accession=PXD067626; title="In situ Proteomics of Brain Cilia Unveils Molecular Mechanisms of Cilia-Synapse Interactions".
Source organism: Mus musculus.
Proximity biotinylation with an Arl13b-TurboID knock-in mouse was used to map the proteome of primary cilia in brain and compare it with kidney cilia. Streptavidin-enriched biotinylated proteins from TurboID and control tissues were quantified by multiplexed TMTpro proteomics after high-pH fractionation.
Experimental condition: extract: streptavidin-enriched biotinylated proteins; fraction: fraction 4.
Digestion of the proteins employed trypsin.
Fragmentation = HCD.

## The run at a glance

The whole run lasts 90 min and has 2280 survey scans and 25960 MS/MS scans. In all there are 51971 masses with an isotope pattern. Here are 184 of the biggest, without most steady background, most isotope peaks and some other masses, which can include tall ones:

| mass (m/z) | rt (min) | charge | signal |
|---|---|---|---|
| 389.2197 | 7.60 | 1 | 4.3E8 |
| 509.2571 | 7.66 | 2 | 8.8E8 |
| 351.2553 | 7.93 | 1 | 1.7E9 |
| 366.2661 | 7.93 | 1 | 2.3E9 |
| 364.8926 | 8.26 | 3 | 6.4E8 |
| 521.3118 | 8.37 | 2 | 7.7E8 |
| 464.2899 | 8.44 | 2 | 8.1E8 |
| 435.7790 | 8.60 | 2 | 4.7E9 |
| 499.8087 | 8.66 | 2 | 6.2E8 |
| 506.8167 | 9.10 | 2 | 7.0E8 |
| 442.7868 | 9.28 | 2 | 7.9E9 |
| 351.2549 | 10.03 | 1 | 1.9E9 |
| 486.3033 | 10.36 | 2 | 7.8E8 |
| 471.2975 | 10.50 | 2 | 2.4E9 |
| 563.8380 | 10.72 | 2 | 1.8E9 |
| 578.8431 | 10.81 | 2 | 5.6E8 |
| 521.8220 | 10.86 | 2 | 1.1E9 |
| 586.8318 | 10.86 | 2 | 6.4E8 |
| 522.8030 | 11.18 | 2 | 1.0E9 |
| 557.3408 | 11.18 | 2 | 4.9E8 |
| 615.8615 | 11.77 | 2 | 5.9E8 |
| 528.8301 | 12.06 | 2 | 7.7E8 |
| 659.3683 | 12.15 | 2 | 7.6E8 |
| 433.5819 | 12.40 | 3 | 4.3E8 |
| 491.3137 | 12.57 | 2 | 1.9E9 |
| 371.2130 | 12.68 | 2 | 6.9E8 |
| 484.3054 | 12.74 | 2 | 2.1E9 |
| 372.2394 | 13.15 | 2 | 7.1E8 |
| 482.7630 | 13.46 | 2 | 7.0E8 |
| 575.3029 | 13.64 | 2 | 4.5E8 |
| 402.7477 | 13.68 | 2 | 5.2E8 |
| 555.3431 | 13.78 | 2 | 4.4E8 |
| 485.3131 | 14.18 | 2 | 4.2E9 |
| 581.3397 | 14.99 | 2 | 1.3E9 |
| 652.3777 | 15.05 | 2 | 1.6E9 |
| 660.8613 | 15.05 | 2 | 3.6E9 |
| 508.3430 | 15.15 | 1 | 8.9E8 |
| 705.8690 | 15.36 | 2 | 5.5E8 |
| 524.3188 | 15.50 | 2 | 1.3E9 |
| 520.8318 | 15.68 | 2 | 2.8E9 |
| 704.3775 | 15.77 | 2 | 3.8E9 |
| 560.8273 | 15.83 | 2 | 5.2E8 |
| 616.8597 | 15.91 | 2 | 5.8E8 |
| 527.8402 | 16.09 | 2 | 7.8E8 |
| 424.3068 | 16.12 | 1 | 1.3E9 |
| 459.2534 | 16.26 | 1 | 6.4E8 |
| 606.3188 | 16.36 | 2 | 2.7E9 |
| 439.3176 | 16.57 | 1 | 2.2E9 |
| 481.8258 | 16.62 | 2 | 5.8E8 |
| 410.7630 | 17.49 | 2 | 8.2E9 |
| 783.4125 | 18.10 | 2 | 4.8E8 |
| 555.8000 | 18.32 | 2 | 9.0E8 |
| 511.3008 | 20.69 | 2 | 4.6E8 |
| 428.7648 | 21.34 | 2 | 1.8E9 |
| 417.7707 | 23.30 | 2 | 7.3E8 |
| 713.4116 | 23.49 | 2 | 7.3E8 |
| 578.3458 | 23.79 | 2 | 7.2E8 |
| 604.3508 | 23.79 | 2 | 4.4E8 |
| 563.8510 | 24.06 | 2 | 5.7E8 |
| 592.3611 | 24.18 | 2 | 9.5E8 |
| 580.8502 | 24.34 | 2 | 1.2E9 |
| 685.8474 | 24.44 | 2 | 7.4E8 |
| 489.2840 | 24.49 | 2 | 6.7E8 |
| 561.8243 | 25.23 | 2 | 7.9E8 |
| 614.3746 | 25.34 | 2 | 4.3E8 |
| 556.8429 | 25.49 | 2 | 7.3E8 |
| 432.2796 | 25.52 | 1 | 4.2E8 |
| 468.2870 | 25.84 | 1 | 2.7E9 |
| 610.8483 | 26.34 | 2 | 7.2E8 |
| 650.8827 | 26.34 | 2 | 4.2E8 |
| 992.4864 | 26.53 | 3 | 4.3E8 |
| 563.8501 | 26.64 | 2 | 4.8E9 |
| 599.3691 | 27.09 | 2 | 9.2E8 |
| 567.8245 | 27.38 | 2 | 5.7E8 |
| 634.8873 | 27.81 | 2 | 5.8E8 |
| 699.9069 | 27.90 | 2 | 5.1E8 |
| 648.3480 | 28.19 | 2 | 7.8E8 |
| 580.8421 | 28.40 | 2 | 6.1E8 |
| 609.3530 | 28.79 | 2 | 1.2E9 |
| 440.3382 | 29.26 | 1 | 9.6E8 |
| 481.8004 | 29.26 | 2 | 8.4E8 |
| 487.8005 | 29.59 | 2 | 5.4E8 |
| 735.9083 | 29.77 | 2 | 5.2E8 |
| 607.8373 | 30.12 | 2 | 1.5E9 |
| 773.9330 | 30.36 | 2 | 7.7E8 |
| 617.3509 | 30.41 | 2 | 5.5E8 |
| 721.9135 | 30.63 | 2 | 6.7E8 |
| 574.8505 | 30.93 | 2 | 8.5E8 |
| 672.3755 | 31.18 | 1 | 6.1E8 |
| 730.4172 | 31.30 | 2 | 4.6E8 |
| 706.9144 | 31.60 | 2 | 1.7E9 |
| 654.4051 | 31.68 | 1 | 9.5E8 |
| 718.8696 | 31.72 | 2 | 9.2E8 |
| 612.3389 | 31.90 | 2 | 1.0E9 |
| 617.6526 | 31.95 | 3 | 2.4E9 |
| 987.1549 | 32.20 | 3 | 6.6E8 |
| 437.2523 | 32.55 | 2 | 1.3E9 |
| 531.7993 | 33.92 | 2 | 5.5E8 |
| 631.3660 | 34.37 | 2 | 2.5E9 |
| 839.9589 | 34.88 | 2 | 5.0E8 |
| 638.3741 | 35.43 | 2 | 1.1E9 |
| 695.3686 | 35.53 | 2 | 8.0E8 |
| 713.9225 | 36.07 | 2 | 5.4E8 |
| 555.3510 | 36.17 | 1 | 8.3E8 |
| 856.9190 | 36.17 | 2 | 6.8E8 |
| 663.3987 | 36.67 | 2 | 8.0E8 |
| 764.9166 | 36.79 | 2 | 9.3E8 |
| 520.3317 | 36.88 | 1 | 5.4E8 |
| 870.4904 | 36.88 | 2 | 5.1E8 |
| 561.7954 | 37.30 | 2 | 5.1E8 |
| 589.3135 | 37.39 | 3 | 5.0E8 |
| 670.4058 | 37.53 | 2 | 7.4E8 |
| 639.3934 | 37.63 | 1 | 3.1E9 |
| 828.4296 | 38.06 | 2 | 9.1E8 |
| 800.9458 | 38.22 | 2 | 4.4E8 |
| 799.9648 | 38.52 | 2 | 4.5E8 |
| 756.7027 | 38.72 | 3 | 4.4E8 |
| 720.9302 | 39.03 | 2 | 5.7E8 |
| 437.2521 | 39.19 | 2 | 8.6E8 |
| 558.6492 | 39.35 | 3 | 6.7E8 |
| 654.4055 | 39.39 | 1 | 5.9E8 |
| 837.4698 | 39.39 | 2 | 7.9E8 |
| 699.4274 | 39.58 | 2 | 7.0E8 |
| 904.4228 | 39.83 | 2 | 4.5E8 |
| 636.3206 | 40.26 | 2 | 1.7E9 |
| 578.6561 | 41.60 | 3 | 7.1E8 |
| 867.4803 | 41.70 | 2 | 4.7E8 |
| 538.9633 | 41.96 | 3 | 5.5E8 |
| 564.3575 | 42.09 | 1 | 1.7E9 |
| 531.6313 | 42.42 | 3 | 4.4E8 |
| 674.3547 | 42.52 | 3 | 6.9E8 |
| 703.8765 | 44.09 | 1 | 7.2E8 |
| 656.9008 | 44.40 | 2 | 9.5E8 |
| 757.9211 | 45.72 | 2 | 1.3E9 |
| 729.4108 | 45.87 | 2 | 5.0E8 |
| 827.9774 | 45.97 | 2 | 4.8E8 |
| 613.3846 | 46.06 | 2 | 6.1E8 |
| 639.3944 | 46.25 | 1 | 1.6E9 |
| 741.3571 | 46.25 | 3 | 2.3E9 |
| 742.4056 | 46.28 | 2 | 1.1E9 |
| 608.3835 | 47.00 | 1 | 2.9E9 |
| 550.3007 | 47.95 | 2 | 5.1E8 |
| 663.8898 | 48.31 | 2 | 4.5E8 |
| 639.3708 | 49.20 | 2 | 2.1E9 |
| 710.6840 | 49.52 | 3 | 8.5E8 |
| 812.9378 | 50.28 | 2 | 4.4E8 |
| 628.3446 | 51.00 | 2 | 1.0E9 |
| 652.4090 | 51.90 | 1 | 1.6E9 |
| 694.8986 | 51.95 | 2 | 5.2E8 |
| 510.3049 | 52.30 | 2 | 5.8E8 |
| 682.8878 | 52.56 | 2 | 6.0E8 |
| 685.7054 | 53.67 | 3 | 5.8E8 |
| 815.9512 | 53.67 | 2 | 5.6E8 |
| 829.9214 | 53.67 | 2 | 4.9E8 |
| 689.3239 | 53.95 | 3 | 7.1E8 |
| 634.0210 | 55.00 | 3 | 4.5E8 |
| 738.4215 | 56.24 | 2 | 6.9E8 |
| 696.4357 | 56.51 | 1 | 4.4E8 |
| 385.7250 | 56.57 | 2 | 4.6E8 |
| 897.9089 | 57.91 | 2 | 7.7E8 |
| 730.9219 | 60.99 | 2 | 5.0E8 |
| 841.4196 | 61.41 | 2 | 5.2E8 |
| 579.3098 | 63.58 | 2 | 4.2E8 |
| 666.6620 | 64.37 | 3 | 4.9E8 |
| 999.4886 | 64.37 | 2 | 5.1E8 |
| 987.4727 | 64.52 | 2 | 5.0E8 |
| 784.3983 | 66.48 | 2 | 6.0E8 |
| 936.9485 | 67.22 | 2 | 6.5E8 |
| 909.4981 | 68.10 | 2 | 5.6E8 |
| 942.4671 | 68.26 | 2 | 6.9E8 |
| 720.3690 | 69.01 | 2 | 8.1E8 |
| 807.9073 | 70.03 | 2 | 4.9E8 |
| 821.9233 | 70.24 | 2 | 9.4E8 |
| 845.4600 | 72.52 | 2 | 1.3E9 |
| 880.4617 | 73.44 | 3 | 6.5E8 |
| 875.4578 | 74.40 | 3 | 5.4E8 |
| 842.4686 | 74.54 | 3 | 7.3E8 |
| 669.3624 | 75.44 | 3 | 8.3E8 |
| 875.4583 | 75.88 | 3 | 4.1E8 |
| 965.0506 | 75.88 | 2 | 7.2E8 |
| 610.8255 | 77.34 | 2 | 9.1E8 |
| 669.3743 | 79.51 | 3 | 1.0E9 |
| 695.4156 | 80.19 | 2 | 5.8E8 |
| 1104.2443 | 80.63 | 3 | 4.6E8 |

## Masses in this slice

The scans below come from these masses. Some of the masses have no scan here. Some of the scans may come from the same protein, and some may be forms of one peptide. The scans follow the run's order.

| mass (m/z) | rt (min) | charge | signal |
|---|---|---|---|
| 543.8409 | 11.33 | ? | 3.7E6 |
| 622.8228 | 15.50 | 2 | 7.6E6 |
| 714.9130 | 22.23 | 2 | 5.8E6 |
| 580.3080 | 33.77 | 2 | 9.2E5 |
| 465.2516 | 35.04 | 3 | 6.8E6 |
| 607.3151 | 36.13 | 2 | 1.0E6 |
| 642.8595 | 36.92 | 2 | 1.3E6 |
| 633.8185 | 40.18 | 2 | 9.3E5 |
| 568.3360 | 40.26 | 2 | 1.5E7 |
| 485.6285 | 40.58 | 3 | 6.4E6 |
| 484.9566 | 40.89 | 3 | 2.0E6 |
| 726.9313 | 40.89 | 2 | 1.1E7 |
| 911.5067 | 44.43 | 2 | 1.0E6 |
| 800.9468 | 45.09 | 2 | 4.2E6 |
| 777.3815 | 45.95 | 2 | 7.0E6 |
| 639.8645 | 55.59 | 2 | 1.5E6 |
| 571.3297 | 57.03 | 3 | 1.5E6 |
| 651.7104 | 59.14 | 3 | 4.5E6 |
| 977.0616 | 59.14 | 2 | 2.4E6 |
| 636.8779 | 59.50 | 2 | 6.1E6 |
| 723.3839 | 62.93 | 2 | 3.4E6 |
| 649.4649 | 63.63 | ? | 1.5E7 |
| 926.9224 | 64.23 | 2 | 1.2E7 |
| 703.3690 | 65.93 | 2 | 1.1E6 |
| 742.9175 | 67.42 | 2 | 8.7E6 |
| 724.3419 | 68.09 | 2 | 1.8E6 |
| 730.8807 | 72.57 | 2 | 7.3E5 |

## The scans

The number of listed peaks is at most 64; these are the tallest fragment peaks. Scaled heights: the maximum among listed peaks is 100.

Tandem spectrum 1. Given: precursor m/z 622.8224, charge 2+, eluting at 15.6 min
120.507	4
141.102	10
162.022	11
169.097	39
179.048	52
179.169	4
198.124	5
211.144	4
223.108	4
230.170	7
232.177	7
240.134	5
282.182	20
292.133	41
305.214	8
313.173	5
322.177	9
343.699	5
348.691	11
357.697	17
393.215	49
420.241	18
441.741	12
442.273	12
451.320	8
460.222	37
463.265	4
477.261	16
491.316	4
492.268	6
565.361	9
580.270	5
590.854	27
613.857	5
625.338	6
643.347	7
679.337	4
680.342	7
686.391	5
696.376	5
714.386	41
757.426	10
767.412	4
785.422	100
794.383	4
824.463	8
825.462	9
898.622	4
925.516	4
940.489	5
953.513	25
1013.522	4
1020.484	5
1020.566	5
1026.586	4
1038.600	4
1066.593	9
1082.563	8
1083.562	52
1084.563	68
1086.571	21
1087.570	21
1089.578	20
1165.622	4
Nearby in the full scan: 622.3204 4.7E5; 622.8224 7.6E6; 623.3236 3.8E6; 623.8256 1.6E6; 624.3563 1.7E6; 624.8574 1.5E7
Annotation: y1 179.048 | y2 292.133 | y4 460.222 | b1 442.273 | b4 643.347 | b5 714.386 | b5^2+ 357.697 | b6 785.422 | b6^2+ 393.215 | b7^2+ 441.741 | b8 953.513 | b8^2+ 477.261 | b9 1066.593 | b4-H2O 625.338 | b5-H2O 696.376 | b5-H2O^2+ 348.691 | b6-H2O 767.412 | a5 686.391 | a6 757.426 | a8 925.516 | a9 1038.600 | int(AP-CO) 141.102 | int(AP) 169.097 | int(AAP) 240.134 | int(PAL) 282.182 | cleaved tag 305.214
Peptide call: [TMTpro]-HGGSAAPALC[Carbamidomethyl]
Est. probability: 99%
Other possibilities: none

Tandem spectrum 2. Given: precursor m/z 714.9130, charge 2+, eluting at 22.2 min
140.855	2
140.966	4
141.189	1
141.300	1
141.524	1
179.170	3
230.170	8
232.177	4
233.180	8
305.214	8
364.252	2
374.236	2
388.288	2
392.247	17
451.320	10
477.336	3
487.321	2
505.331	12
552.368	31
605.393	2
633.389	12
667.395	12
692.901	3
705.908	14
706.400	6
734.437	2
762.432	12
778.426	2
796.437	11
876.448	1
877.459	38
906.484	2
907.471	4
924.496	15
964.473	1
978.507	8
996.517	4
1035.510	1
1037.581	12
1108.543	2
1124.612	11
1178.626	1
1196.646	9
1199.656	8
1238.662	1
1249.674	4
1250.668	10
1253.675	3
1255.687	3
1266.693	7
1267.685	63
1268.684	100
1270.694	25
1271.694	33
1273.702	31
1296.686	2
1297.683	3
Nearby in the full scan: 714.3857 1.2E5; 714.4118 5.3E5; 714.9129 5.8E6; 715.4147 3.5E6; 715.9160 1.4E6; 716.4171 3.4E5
Annotation: y1 451.320 | y2 552.368 | y3 667.395 | y4 796.437 | y5 924.496 | y6 1037.581 | b1 392.247 | b2 505.331 | b3 633.389 | b4 762.432 | b5 877.459 | b6 978.507 | y4-H2O 778.426 | y5-H2O 906.484 | y5-NH3 907.471 | b2-H2O 487.321 | a1 364.252 | a2 477.336 | a3 605.393 | a4 734.437 | precursor-H2O^2+ 705.908 | precursor-NH3^2+ 706.400 | cleaved tag 305.214
Peptide call: [TMTpro]-SIQEDTK[TMTpro]
Est. probability: 99%
Other possibilities: none

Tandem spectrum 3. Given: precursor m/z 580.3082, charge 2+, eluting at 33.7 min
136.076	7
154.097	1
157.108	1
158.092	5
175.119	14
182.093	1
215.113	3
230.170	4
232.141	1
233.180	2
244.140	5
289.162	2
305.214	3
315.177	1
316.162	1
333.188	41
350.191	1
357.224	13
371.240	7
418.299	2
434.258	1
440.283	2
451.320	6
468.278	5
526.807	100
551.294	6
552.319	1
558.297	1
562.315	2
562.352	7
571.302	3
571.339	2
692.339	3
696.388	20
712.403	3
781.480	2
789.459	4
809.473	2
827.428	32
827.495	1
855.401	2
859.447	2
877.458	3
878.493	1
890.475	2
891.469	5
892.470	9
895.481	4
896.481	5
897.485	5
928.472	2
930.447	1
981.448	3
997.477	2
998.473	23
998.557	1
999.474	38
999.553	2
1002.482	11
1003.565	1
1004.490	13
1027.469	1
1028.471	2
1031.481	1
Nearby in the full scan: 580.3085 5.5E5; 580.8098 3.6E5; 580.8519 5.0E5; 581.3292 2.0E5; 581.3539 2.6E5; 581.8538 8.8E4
Annotation: y1 175.119 | y2 232.141 | y3 333.188 | y6 692.339 | b1 468.278 | b3 712.403 | b4 827.428 | b5 928.472 | y1-H2O 157.108 | y1-NH3 158.092 | y2-NH3 215.113 | y3-H2O 315.177 | y3-NH3 316.162 | a1 440.283 | precursor-H2O^2+ 571.302 | immonium Y 136.076 | cleaved tag 305.214
Peptide call: [TMTpro]-YLMDTGR
Est. probability: 95%
Other possibilities: none

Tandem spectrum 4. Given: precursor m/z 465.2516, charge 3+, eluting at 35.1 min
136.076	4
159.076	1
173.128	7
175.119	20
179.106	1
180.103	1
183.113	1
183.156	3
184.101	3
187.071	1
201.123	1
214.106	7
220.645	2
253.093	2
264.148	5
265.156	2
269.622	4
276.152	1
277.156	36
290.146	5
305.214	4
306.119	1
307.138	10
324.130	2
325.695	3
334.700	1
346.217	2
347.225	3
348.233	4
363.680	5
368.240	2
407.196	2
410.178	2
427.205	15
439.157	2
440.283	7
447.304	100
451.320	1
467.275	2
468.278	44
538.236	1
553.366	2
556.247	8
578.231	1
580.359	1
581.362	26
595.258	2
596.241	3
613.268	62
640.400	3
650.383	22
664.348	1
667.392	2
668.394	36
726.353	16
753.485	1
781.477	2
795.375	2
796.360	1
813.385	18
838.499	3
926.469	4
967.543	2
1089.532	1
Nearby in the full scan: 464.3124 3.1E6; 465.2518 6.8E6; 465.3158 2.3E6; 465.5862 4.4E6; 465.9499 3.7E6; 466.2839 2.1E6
Annotation: y1 175.119 | y2 290.146 | y3 427.205 | y3^2+ 214.106 | y4 556.247 | y5 613.268 | y5^2+ 307.138 | y6 726.353 | y6^2+ 363.680 | y7 813.385 | y7^2+ 407.196 | y8 926.469 | b1 468.278 | b2 581.362 | b3 668.394 | b4 781.477 | b5 838.499 | b6 967.543 | y3-NH3 410.178 | y4-H2O 538.236 | y4-H2O^2+ 269.622 | y5-H2O 595.258 | y5-NH3 596.241 | y7-H2O 795.375 | y7-NH3 796.360 | b3-H2O 650.383 | a1 440.283 | a2 553.366 | a3 640.400 | a4 753.485 | int(GE-CO) 159.076 | int(LS-CO) 173.128 | int(LS-H2O) 183.113 | int(GE) 187.071 | int(LS) 201.123 | int(HD) 253.093 | int(GEH-H2O) 306.119 | int(GEH) 324.130 | int(GEHD) 439.157 | immonium Y 136.076 | cleaved tag 305.214
Peptide call: [TMTpro]-YLSLGEHDR
Est. probability: 99%
Other possibilities: none

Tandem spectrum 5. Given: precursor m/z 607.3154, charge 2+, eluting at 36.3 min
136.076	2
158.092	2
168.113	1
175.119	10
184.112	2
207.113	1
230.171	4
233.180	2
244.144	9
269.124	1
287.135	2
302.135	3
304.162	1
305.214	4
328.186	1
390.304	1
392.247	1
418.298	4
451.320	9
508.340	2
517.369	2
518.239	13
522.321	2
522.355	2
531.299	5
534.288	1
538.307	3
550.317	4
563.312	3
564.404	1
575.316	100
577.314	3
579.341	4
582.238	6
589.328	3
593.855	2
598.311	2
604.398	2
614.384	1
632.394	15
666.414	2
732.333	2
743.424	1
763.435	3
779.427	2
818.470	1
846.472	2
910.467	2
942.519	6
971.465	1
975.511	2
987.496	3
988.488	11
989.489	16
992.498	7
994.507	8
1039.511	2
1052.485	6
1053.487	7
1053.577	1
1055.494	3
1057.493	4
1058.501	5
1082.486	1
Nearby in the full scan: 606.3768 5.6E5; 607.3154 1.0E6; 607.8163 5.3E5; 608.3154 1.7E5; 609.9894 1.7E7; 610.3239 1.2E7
Annotation: y1 175.119 | y2 304.162 | y4 582.238 | b1 418.298 | b2 517.369 | b3 632.394 | b4 763.435 | b5 910.467 | b6 1039.511 | y1-NH3 158.092 | y2-NH3 287.135 | y4-CH4SO 518.239 | y6-CH4SO 732.333 | b3-H2O 614.384 | b5-CH4SO 846.472 | b6-CH4SO 975.511 | a1 390.304 | a3 604.398 | precursor-CH4SO^2+ 575.316 | precursor-H2O^2+ 598.311 | cleaved tag 305.214
Peptide call: [TMTpro]-LVDMM[Oxidation]ER
Est. probability: 50%
Other possibilities: [TMTpro]-LVDM[Oxidation]MER 50%

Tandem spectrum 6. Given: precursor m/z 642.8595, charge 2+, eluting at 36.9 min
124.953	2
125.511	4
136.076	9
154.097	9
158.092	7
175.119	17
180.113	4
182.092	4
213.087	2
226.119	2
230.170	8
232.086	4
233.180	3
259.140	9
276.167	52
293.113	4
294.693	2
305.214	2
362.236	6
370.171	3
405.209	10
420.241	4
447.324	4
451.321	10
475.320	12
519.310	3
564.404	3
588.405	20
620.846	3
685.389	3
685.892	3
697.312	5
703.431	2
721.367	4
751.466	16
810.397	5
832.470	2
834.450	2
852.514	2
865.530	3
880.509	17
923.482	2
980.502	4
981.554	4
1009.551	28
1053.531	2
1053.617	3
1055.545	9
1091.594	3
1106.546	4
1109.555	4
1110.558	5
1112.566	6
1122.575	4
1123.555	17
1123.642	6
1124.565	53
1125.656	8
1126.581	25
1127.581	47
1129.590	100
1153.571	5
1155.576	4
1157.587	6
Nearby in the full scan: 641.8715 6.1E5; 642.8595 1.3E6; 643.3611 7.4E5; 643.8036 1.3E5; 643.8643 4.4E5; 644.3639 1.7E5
Annotation: y1 175.119 | y2 276.167 | y3 405.209 | y5 697.312 | y6 810.397 | y7 923.482 | b1 362.236 | b2 475.320 | b3 588.405 | b4 751.466 | b5 880.509 | b6 1009.551 | y1-NH3 158.092 | y2-NH3 259.140 | a2 447.324 | a5 852.514 | a6 981.554 | immonium Y 136.076 | cleaved tag 305.214
Peptide call: [TMTpro]-GLIYEETR
Est. probability: 99%
Other possibilities: none

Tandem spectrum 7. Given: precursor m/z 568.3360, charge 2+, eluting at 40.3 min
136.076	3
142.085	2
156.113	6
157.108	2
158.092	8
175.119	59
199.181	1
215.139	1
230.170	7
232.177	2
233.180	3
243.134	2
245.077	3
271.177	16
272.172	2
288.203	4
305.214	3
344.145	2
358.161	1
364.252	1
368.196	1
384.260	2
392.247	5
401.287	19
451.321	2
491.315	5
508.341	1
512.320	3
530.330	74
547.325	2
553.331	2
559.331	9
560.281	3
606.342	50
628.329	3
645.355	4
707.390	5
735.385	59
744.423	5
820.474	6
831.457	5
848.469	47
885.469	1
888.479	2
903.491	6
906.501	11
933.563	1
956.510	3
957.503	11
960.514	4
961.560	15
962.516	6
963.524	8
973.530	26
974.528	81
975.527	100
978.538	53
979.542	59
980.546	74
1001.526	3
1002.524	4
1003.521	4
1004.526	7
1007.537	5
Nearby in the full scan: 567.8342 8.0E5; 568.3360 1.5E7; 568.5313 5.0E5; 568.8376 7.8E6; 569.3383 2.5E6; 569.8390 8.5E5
Annotation: y1 175.119 | y2 288.203 | y3 401.287 | y4 530.330 | y5 645.355 | y6 744.423 | b1 392.247 | b2 491.315 | b3 606.342 | b4 735.385 | b5 848.469 | b6 961.560 | y1-H2O 157.108 | y1-NH3 158.092 | y2-NH3 271.177 | y3-NH3 384.260 | y4-H2O 512.320 | y5-NH3 628.329 | a1 364.252 | a4 707.390 | a5 820.474 | a6 933.563 | precursor-H2O^2+ 559.331 | int(EI-CO) 215.139 | int(EI) 243.134 | int(DE) 245.077 | int(VDE) 344.145 | int(DEI) 358.161 | cleaved tag 305.214
Peptide call: [TMTpro]-SVDEIIR
Est. probability: 99%
Other possibilities: none

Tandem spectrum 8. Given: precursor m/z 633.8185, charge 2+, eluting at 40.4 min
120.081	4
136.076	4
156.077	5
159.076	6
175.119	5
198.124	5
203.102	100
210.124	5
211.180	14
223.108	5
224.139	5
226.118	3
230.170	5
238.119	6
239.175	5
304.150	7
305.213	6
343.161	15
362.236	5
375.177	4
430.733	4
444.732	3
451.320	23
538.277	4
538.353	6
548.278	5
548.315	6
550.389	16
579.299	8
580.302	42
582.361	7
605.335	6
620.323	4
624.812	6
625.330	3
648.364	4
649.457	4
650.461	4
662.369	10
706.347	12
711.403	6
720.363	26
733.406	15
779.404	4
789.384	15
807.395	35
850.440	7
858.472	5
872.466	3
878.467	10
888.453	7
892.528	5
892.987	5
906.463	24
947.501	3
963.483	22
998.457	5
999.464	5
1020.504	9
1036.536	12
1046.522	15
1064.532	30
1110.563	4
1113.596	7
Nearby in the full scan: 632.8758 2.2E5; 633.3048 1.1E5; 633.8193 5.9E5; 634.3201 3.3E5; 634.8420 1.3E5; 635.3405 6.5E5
Annotation: y2 203.102 | y3 304.150 | b1 362.236 | b2 548.315 | b3 605.335 | b4 720.363 | b5 807.395 | b6 906.463 | b7 963.483 | b8 1064.532 | y4-H2O 343.161 | b5-H2O 789.384 | b6-H2O 888.453 | b8-H2O 1046.522 | a5 779.404 | a6 878.467 | a8 1036.536 | precursor-H2O^2+ 624.812 | int(GT) 159.076 | cleaved tag 305.213
Peptide call: [TMTpro]-GWGDSVGTPS
Est. probability: 99%
Other possibilities: none

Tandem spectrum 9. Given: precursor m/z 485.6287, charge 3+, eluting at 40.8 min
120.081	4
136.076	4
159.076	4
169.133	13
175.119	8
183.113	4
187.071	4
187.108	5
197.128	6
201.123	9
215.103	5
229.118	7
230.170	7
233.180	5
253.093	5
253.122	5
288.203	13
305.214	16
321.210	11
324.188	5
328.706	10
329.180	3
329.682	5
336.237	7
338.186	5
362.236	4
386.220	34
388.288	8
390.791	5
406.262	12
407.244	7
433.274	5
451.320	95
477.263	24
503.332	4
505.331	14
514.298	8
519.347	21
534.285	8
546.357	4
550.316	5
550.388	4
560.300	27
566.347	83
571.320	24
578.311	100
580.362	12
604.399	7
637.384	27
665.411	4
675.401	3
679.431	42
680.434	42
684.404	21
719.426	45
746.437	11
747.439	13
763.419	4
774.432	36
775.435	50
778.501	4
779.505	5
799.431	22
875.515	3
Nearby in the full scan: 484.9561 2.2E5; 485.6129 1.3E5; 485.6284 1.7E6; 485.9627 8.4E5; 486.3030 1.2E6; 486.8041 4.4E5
Annotation: y1 451.320 | y2 566.347 | y3 679.431 | y4 778.501 | b1 362.236 | b2 477.263 | b3 578.311 | b5 774.432 | b3-H2O 560.300 | a3 550.316 | a5 746.437 | int(PV-CO) 169.133 | int(PV) 197.128 | int(LD-CO) 201.123 | int(LD) 229.118 | cleaved tag 305.214 | y3 13C 680.434 | a5 13C 747.439 | b5 13C 775.435 | y4 13C 779.505
Peptide call: [TMTpro]-GDTPVLDK[TMTpro] with an M+2 precursor
Est. probability: 90%
Other possibilities: none

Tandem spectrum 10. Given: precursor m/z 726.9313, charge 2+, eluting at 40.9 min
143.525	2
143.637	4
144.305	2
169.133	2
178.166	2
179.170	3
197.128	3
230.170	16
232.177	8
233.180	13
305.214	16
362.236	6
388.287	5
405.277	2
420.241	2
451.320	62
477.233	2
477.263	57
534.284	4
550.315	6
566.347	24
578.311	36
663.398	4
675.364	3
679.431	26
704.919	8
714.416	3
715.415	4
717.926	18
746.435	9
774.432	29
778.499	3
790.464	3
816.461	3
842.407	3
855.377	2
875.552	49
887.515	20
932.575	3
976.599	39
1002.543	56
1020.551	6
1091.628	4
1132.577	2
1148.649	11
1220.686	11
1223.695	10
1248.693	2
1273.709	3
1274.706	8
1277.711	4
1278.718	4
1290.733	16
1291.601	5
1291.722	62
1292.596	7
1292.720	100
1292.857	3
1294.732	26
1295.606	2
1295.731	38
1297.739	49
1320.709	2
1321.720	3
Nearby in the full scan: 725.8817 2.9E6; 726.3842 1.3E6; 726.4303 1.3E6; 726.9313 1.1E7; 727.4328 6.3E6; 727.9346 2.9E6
Annotation: y1 451.320 | y2 566.347 | y3 679.431 | y4 778.499 | y5 875.552 | y6 976.599 | y7 1091.628 | b1 362.236 | b2 477.263 | b3 578.311 | b4 675.364 | b5 774.432 | b6 887.515 | b7 1002.543 | a3 550.315 | a5 746.435 | precursor-H2O^2+ 717.926 | int(PV-CO) 169.133 | int(PV) 197.128 | cleaved tag 305.214
Peptide call: [TMTpro]-GDTPVLDK[TMTpro]
Est. probability: 99%
Other possibilities: none

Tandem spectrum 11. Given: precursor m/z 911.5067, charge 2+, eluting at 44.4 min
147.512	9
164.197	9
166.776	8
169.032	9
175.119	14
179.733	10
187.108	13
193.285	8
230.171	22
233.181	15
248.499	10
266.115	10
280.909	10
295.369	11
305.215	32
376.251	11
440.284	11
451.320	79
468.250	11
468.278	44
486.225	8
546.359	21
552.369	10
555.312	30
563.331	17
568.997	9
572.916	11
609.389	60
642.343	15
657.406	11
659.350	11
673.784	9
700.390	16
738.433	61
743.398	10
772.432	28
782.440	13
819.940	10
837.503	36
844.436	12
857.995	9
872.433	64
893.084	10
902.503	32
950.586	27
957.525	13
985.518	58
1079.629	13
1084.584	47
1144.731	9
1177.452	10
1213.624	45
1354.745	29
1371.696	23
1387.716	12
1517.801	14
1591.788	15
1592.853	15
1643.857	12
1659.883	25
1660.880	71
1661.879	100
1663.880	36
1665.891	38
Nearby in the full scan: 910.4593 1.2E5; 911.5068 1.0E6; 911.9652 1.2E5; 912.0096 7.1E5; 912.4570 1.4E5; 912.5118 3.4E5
Annotation: y1 451.320 | y2 552.369 | y3 609.389 | y4 738.433 | y5 837.503 | y6 950.586 | y7 1079.629 | y10 1354.745 | b1 468.278 | b2 555.312 | b3 642.343 | b4 743.398 | b5 872.433 | b6 985.518 | b7 1084.584 | b8 1213.624 | b10 1371.696 | a1 440.284 | a5 844.436 | a6 957.525 | precursor-H2O^2+ 902.503 | cleaved tag 305.215
Peptide call: [TMTpro]-YSSTEIVEGTK[TMTpro]
Est. probability: 99%
Other possibilities: none

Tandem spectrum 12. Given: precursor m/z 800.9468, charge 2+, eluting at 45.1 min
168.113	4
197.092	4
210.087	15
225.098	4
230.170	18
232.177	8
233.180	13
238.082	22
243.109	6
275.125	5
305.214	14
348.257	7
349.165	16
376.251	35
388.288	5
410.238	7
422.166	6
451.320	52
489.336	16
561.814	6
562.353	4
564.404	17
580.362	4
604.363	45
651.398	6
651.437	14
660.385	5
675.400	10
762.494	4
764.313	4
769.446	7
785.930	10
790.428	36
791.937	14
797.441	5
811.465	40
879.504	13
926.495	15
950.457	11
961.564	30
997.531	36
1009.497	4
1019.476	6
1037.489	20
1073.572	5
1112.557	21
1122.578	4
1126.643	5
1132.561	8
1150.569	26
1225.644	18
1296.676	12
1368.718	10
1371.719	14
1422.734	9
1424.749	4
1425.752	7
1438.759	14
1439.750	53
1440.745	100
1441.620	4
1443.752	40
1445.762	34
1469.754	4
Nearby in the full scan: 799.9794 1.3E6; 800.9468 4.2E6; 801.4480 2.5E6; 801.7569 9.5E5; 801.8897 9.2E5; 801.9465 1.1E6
Annotation: y1 451.320 | y2 564.404 | y3 651.437 | y4 811.465 | y5 926.495 | y6 997.531 | y7 1112.557 | y8 1225.644 | b1 376.251 | b2 489.336 | b3 604.363 | b4 675.400 | b5 790.428 | b6 950.457 | b7 1037.489 | b8 1150.569 | b7-H2O 1019.476 | b8-H2O 1132.561 | a1 348.257 | a7 1009.497 | a8 1122.578 | precursor-H2O^2+ 791.937 | cleaved tag 305.214
Peptide call: [TMTpro]-ALDADC[Carbamidomethyl]SLK[TMTpro]
Est. probability: 99%
Other possibilities: none

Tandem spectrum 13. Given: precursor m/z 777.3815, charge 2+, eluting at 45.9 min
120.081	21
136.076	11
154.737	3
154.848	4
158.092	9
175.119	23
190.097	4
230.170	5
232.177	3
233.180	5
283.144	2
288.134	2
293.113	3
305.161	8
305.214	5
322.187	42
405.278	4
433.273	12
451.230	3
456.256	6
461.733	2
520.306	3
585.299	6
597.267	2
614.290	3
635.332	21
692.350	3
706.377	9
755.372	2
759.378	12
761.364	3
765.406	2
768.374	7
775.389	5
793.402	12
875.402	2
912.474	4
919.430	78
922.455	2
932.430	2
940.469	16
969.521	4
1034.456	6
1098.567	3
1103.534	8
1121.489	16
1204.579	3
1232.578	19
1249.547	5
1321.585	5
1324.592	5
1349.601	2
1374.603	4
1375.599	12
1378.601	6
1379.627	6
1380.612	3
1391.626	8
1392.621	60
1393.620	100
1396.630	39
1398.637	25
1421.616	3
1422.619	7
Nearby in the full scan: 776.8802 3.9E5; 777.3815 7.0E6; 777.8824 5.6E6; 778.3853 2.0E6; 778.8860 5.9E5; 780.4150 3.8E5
Annotation: y1 175.119 | y2 322.187 | y3 451.230 | y4 614.290 | y5 761.364 | y7 919.430 | y8 1034.456 | y9 1121.489 | b1 433.273 | b2 520.306 | b3 635.332 | b4 692.350 | b5 793.402 | b6 940.469 | b7 1103.534 | b8 1232.578 | y1-NH3 158.092 | y2-NH3 305.161 | y4-NH3 597.267 | b5-H2O 775.389 | b6-H2O 922.455 | a1 405.278 | a5 765.406 | a6 912.474 | a8 1204.579 | precursor-H2O^2+ 768.374 | int(YE) 293.113 | immonium F 120.081 | immonium Y 136.076 | cleaved tag 305.214
Peptide call: [TMTpro]-QSN[Deamidated]GTFYEFR
Est. probability: 99%
Other possibilities: none

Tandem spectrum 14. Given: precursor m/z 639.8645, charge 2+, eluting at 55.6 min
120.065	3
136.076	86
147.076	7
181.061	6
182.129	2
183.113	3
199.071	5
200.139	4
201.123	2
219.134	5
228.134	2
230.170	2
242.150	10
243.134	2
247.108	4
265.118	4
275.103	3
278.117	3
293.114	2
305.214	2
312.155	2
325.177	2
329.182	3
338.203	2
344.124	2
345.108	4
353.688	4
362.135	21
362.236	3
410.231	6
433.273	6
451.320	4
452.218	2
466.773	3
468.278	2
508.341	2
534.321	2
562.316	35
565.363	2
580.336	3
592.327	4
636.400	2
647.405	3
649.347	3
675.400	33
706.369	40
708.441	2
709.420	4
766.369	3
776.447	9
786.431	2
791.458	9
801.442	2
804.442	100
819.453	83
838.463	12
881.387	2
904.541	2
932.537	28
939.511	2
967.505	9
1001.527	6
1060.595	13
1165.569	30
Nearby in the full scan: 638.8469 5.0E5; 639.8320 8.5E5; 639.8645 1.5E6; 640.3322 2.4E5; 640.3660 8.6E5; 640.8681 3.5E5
Annotation: y1 120.065 | y2 219.134 | b3 592.327 | b4 649.347 | b5 706.369 | b6 819.453 | b7 932.537 | b8 1060.595 | y2-H2O 201.123 | y3-H2O 329.182 | b6-H2O 801.442 | a6 791.458 | a7 904.541 | int(GGL) 228.134 | cleaved tag 305.214
Peptide call: [TMTpro]-TGEGGLLQVT
Est. probability: 99%
Other possibilities: none

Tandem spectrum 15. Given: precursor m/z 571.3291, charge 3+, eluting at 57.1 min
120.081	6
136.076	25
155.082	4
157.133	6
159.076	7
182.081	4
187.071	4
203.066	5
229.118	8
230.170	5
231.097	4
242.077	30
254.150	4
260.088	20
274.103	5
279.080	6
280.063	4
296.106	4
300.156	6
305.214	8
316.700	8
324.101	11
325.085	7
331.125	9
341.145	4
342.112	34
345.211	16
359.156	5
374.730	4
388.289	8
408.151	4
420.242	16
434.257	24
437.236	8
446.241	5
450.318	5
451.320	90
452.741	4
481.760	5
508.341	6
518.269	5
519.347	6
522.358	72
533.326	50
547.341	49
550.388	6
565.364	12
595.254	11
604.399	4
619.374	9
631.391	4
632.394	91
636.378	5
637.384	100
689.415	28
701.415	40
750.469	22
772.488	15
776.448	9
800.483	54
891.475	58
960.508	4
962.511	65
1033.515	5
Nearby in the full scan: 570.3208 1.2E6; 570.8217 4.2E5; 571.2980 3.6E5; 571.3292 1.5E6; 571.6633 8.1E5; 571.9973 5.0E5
Annotation: y1 451.320 | y2 522.358 | y3 637.384 | y4 750.469 | b1 420.242 | b2 533.326 | b3 632.394 | b4 689.415 | b5 776.448 | b6 891.475 | b7 962.511 | y3-H2O 619.374 | a3 604.399 | int(DA-CO) 159.076 | int(DA) 187.071 | int(SD) 203.066 | int(LD) 229.118 | int(GSD-H2O) 242.077 | int(GSD) 260.088 | int(SDA) 274.103 | int(DAL) 300.156 | int(GSDA) 331.125 | int(VGSD) 359.156 | cleaved tag 305.214
Peptide call: [TMTpro]-DLVGSDALDAK[TMTpro]
Est. probability: 99%
Other possibilities: none

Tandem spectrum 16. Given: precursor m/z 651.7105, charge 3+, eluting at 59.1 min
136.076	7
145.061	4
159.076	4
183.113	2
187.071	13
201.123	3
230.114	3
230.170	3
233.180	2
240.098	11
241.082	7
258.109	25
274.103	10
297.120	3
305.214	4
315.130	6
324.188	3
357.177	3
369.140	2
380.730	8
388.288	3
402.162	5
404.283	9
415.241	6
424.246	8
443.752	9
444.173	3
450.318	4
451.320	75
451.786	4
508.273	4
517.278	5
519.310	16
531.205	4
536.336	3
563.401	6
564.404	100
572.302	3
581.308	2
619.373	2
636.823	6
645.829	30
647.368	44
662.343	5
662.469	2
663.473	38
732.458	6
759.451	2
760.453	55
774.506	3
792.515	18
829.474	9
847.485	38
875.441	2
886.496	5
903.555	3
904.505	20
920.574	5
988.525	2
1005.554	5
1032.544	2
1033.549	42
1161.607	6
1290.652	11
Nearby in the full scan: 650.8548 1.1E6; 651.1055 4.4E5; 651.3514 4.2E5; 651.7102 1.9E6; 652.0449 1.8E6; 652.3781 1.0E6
Annotation: y1 451.320 | y2 564.404 | y3 663.473 | y4 792.515 | y5 920.574 | b1 404.283 | b2 519.310 | b3 647.368 | b4 760.453 | b5 847.485 | b6 904.505 | b7 1033.549 | b8 1161.607 | b9 1290.652 | y4-H2O 774.506 | y5-NH3 903.555 | y5-H2O^2+ 451.786 | b5-H2O 829.474 | b6-H2O 886.496 | a3 619.373 | a4 732.458 | a7 1005.554 | int(SG) 145.061 | int(GE-CO) 159.076 | int(LS-H2O) 183.113 | int(GE) 187.071 | int(LS) 201.123 | int(EQ-CO) 230.114 | int(EQ-H2O) 240.098 | int(EQ) 258.109 | int(SGE) 274.103 | int(GEQ-H2O) 297.120 | int(GEQ) 315.130 | int(DQL) 357.177 | int(SGEQ) 402.162 | int(GEQE) 444.173 | cleaved tag 305.214
Peptide call: [TMTpro]-VDQLSGEQEVLK[TMTpro]
Est. probability: 99%
Other possibilities: none

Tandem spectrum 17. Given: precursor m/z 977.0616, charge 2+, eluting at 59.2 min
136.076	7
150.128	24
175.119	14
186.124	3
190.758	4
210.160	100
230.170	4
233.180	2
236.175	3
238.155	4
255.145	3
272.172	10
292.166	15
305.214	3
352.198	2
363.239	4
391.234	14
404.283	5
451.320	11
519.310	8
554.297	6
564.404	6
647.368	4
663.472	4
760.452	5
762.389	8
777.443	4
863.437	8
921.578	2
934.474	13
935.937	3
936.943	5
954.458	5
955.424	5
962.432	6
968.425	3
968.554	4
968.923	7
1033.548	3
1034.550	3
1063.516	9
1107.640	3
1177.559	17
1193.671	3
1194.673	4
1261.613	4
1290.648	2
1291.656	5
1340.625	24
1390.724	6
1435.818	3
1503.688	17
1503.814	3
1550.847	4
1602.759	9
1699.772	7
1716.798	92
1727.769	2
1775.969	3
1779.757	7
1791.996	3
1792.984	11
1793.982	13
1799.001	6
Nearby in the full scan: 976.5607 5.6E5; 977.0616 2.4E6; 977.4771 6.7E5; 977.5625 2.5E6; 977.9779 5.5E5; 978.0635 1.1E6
Same neutral mass as scan 16, in a different charge state and at about the same time. The peaks in common include that scan's b2, b3, b4, b7, b9, y1, y2 and y3.
Annotation: y1 451.320 | y2 564.404 | y3 663.472 | y8 1193.671 | b1 404.283 | b2 519.310 | b3 647.368 | b4 760.452 | b7 1033.548 | b9 1290.648 | precursor-NH3^2+ 968.554 | cleaved tag 305.214 | b7 13C 1034.550 | y8 13C 1194.673
Peptide call: [TMTpro]-VDQLSGEQEVLK[TMTpro]
Est. probability: 90%
Other possibilities: none

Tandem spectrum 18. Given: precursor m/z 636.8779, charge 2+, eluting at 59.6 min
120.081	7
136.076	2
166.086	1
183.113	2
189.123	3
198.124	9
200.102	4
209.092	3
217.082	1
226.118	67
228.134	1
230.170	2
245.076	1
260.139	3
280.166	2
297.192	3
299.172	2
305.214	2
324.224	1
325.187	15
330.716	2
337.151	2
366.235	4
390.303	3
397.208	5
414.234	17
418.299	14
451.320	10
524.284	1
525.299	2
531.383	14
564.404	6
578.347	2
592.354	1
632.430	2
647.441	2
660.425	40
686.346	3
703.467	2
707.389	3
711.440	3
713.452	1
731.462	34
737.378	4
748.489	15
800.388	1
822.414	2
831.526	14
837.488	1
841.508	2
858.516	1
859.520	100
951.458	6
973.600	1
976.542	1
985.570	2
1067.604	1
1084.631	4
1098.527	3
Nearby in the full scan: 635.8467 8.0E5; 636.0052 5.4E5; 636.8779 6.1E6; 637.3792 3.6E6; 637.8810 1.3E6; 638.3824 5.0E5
Annotation: y2 189.123 | y4 414.234 | b1 418.299 | b2 531.383 | b3 660.425 | b4 731.462 | b5 859.520 | b7 1084.631 | y3-H2O 299.172 | y4-NH3 397.208 | b4-H2O 713.452 | b5-H2O 841.508 | b7-NH3 1067.604 | a1 390.303 | a3 632.430 | a4 703.467 | a5 831.526 | int(QP-CO) 198.124 | int(AQ) 200.102 | int(QP) 226.118 | int(QV) 228.134 | int(PQV) 325.187 | cleaved tag 305.214
Peptide call: [TMTpro]-LLEAQPQVA
Est. probability: 99%
Other possibilities: none

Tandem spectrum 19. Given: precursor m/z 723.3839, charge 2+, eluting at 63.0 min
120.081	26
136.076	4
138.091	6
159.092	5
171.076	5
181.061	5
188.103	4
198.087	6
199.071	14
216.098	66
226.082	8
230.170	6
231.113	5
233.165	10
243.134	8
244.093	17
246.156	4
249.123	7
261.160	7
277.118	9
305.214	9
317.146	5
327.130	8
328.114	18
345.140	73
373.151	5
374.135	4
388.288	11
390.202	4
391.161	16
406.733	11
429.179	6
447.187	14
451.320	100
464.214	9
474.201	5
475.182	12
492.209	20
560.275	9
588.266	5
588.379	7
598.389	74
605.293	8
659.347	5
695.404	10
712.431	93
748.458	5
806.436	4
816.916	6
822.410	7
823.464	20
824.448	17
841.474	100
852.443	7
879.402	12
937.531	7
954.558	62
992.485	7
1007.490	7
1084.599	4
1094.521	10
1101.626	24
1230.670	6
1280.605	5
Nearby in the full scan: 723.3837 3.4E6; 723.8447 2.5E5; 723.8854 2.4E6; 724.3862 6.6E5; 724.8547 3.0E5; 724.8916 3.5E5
Annotation: y1 451.320 | y2 598.389 | y3 712.431 | y4 841.474 | y5 954.558 | y6 1101.626 | y7 1230.670 | b2 216.098 | b3 345.140 | b4 492.209 | b5 605.293 | y3-NH3 695.404 | y4-H2O 823.464 | y4-NH3 824.448 | y5-NH3 937.531 | y6-NH3 1084.599 | b2-H2O 198.087 | b2-NH3 199.071 | b3-H2O 327.130 | b3-NH3 328.114 | b4-H2O 474.201 | b4-NH3 475.182 | b5-NH3 588.266 | a2 188.103 | a3 317.146 | a4 464.214 | int(NE-H2O) 226.082 | int(FL-CO) 233.165 | int(LE) 243.134 | int(NE) 244.093 | int(EF-CO) 249.123 | int(FL) 261.160 | int(EF) 277.118 | int(NEF-H2O) 373.151 | int(EFL) 390.202 | int(NEF) 391.161 | immonium F 120.081 | cleaved tag 305.214
Peptide call: TNEFLENFK[TMTpro]
Est. probability: 99%
Other possibilities: none

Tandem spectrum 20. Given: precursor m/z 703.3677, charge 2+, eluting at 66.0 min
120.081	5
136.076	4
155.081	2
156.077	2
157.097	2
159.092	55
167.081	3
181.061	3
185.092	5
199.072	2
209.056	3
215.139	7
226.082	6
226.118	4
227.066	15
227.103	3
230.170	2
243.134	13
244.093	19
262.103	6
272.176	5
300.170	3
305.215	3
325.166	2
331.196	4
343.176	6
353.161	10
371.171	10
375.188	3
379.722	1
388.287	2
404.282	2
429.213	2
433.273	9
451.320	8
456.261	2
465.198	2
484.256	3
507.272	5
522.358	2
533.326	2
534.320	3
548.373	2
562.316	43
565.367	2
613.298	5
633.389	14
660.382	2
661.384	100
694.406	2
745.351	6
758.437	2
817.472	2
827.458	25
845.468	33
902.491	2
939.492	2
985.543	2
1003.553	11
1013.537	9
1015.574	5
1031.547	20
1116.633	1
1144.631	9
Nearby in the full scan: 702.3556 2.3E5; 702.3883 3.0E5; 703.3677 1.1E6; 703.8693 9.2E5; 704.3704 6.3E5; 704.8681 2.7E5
Annotation: y2 262.103 | y3 375.188 | y6 745.351 | b1 433.273 | b2 562.316 | b3 661.384 | b4 758.437 | b5 845.468 | b6 1031.547 | b7 1144.631 | y2-H2O 244.093 | b5-H2O 827.458 | b6-H2O 1013.537 | a2 534.320 | a3 633.389 | a5 817.472 | a6 1003.553 | a7 1116.633 | int(PS-CO) 157.097 | int(PS-H2O) 167.081 | int(PS) 185.092 | int(LE-CO) 215.139 | int(LE) 243.134 | int(WL-CO) 272.176 | int(WL) 300.170 | int(PSW-H2O) 353.161 | int(PSW) 371.171 | int(WLE) 429.213 | int(PSWL) 484.256 | int(PSWLE) 613.298 | immonium W 159.092 | cleaved tag 305.215
Peptide call: [TMTpro]-QEVPSWLEN
Est. probability: 99%
Other possibilities: none

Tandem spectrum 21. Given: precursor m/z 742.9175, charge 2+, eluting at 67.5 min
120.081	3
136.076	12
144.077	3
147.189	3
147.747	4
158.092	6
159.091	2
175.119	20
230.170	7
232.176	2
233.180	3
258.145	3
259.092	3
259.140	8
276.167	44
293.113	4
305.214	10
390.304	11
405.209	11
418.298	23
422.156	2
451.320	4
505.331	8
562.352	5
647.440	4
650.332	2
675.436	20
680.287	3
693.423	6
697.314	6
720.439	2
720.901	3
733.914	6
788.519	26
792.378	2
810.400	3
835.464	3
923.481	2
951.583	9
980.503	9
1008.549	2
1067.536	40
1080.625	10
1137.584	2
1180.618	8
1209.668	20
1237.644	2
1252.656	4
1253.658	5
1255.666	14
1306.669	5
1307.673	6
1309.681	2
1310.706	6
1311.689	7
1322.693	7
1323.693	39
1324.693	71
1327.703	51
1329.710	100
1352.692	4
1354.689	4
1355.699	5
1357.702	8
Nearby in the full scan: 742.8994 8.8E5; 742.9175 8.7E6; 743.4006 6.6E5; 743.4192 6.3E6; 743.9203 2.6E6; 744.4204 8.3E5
Relative to scan 6, the neutral mass is about 200.12 Da heavier. The peaks in common include scan 6's y1, y2, y3, y5, y6 and y7. Moved by the same mass: scan 6's b1 to 562.352 (b3 here), b2 to 675.436 (b4 here), b3 to 788.519 (b5 here), b4 to 951.583 (b6 here), b5 to 1080.625 (b7 here).
Annotation: y1 175.119 | y2 276.167 | y3 405.209 | y5 697.314 | y6 810.400 | y7 923.481 | y8 980.503 | y9 1067.536 | b1 418.298 | b2 505.331 | b3 562.352 | b4 675.436 | b5 788.519 | b6 951.583 | b7 1080.625 | b8 1209.668 | b9 1310.706 | y1-NH3 158.092 | y2-NH3 259.140 | y5-NH3 680.287 | a1 390.304 | a4 647.440 | precursor-H2O^2+ 733.914 | int(SGL) 258.145 | int(EE) 259.092 | int(YE) 293.113 | int(YEE) 422.156 | immonium Y 136.076 | cleaved tag 305.214
Peptide call: [TMTpro]-ISGLIYEETR
Est. probability: 99%
Other possibilities: none

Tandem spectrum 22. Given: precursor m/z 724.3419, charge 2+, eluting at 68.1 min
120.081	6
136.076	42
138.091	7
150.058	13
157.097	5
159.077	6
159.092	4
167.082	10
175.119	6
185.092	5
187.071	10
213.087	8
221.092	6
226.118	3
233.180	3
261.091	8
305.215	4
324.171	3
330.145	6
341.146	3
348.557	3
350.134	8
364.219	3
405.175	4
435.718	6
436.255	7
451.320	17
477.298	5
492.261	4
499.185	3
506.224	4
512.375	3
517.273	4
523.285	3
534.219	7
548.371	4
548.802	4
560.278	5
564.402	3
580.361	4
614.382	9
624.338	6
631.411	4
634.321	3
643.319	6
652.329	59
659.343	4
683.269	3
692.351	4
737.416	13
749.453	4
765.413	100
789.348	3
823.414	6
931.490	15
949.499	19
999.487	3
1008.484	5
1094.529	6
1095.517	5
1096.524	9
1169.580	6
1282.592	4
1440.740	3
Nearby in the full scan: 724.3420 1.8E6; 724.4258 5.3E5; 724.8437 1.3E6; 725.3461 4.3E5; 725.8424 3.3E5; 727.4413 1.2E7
Annotation: y1 150.058 | y4 499.185 | y6 683.269 | b1 436.255 | b2 523.285 | b3 652.329 | b4 765.413 | b6 949.499 | b8 1169.580 | y2-H2O 261.091 | b3-H2O 634.321 | b6-H2O 931.490 | a3 624.338 | a4 737.416 | int(PS-CO) 157.097 | int(GE-CO) 159.077 | int(PS-H2O) 167.082 | int(PS) 185.092 | int(GE) 187.071 | int(YG) 221.092 | int(YGE) 350.134 | int(PSYG) 405.175 | int(PSYGE) 534.219 | immonium Y 136.076 | cleaved tag 305.215
Peptide call: [TMTpro]-MSELPSYGEM
Est. probability: 99%
Other possibilities: none

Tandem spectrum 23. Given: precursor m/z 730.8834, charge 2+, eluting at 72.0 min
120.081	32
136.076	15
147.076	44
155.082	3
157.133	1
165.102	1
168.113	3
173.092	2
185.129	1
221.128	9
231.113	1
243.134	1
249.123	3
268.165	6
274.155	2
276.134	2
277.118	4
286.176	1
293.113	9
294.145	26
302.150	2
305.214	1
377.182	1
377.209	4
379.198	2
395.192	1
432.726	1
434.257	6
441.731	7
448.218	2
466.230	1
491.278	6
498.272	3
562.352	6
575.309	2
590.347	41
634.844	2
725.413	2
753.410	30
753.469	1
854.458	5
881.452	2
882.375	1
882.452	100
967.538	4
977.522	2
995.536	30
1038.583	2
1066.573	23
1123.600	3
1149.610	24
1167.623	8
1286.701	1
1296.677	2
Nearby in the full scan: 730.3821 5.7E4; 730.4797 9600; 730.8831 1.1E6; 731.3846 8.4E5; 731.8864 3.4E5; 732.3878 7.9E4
Annotation: y1 147.076 | y2 294.145 | y3 395.192 | y4 466.230 | b1 434.257 | b2 491.278 | b3 590.347 | b4 753.410 | b5 882.452 | b6 995.536 | b7 1066.573 | b8 1167.623 | y2-H2O 276.134 | y2-NH3 277.118 | y3-H2O 377.182 | y4-H2O 448.218 | b6-H2O 977.522 | b8-H2O 1149.610 | b9-H2O 1296.677 | a3 562.352 | a4 725.413 | a5 854.458 | a6 967.538 | a7 1038.583 | int(AT-H2O) 155.082 | int(LA-CO) 157.133 | int(AT) 173.092 | int(LA) 185.129 | int(TF-CO) 221.128 | int(TF-H2O) 231.113 | int(EL) 243.134 | int(TF) 249.123 | int(LAT-H2O) 268.165 | int(LAT) 286.176 | int(YE) 293.113 | immonium F 120.081 | immonium Y 136.076 | cleaved tag 305.214
Peptide call: [TMTpro]-EGVYELATFQ
Est. probability: 99%
Other possibilities: none

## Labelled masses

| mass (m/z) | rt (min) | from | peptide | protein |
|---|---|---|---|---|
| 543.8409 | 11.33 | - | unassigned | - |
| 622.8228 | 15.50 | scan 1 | [TMTpro]-HGGSAAPALC[Carbamidomethyl] | Ehbp1 |
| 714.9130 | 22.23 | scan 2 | [TMTpro]-SIQEDTK[TMTpro] | Ehbp1 |
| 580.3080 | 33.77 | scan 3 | [TMTpro]-YLMDTGR | Ehbp1 |
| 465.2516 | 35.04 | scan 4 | [TMTpro]-YLSLGEHDR | Madd |
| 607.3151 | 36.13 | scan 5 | [TMTpro]-LVDMM[Oxidation]ER (site uncertain) | Ddx3x (or a close relative) |
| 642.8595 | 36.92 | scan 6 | [TMTpro]-GLIYEETR | H4c1 |
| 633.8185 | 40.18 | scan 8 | [TMTpro]-GWGDSVGTPS | Abhd12 |
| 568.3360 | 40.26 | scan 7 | [TMTpro]-SVDEIIR | Prdx1 |
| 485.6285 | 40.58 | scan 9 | [TMTpro]-GDTPVLDK[TMTpro] with an M+2 precursor | Mapk8ip3 |
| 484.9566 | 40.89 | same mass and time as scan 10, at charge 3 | [TMTpro]-GDTPVLDK[TMTpro] | Mapk8ip3 |
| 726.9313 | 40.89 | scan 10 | [TMTpro]-GDTPVLDK[TMTpro] | Mapk8ip3 |
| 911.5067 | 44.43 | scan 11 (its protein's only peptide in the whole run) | [TMTpro]-YSSTEIVEGTK[TMTpro] | Inpp4b (rests on one peptide) |
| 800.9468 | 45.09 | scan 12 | [TMTpro]-ALDADC[Carbamidomethyl]SLK[TMTpro] | Abhd12 |
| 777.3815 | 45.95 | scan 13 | [TMTpro]-QSN[Deamidated]GTFYEFR | Nipsnap3b |
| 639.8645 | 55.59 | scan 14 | [TMTpro]-TGEGGLLQVT | Madd |
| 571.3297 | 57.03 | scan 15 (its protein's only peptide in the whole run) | [TMTpro]-DLVGSDALDAK[TMTpro] | Ace (rests on one peptide) |
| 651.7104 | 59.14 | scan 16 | [TMTpro]-VDQLSGEQEVLK[TMTpro] | Mapk8ip3 |
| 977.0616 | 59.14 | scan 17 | [TMTpro]-VDQLSGEQEVLK[TMTpro] | Mapk8ip3 |
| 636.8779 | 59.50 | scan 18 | [TMTpro]-LLEAQPQVA | Ehbp1 |
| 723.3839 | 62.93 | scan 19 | TNEFLENFK[TMTpro] | Nipsnap3b |
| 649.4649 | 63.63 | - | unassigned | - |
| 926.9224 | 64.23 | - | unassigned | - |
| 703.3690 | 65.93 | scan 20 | [TMTpro]-QEVPSWLEN | Ddx3x (or a close relative) |
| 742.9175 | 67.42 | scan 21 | [TMTpro]-ISGLIYEETR | H4c1 |
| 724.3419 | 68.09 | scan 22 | [TMTpro]-MSELPSYGEM | Ehbp1 |
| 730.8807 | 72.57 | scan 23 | [TMTpro]-EGVYELATFQ | Nipsnap3b |

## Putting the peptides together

- Scans 1, 2, 3, 18 and 22: 5 peptides of EH domain-binding protein 1 (Ehbp1, Q69ZW3). These scans cover residues 843-852, 885-894, 957-965, 1038-1044 and 1101-1107 of its 1231 residues.
- Scans 4 and 14: 2 peptides of MAP kinase-activating death domain protein (Madd, Q80U28). These scans cover residues 1348-1356 and 1549-1558 of its 1577 residues.
- Scans 5 and 20: 2 peptides of ATP-dependent RNA helicase DDX3X (Ddx3x, Q62167). These scans cover residues 327-333 and 565-573 of its 662 residues. Each could also come from a close relative.
- Scans 6 and 21: 2 peptides of Histone H4 (H4c1, P62806). These scans cover residues 47-56 of its 103 residues.
- Scans 8 and 12: 2 peptides of Lysophosphatidylserine lipase ABHD12 (Abhd12, Q99LR1). These scans cover residues 29-37 and 207-216 of its 398 residues.
- Scans 9, 10, 16 and 17: 2 peptides of C-Jun-amino-terminal kinase-interacting protein 3 (Mapk8ip3, Q9ESN9). These scans cover residues 449-460 and 867-874 of its 1337 residues.
- Scans 13, 19 and 23: 3 peptides of Protein NipSnap homolog 3B (Nipsnap3b, Q9CQE1). These scans cover residues 31-40, 49-57 and 143-152 of its 247 residues.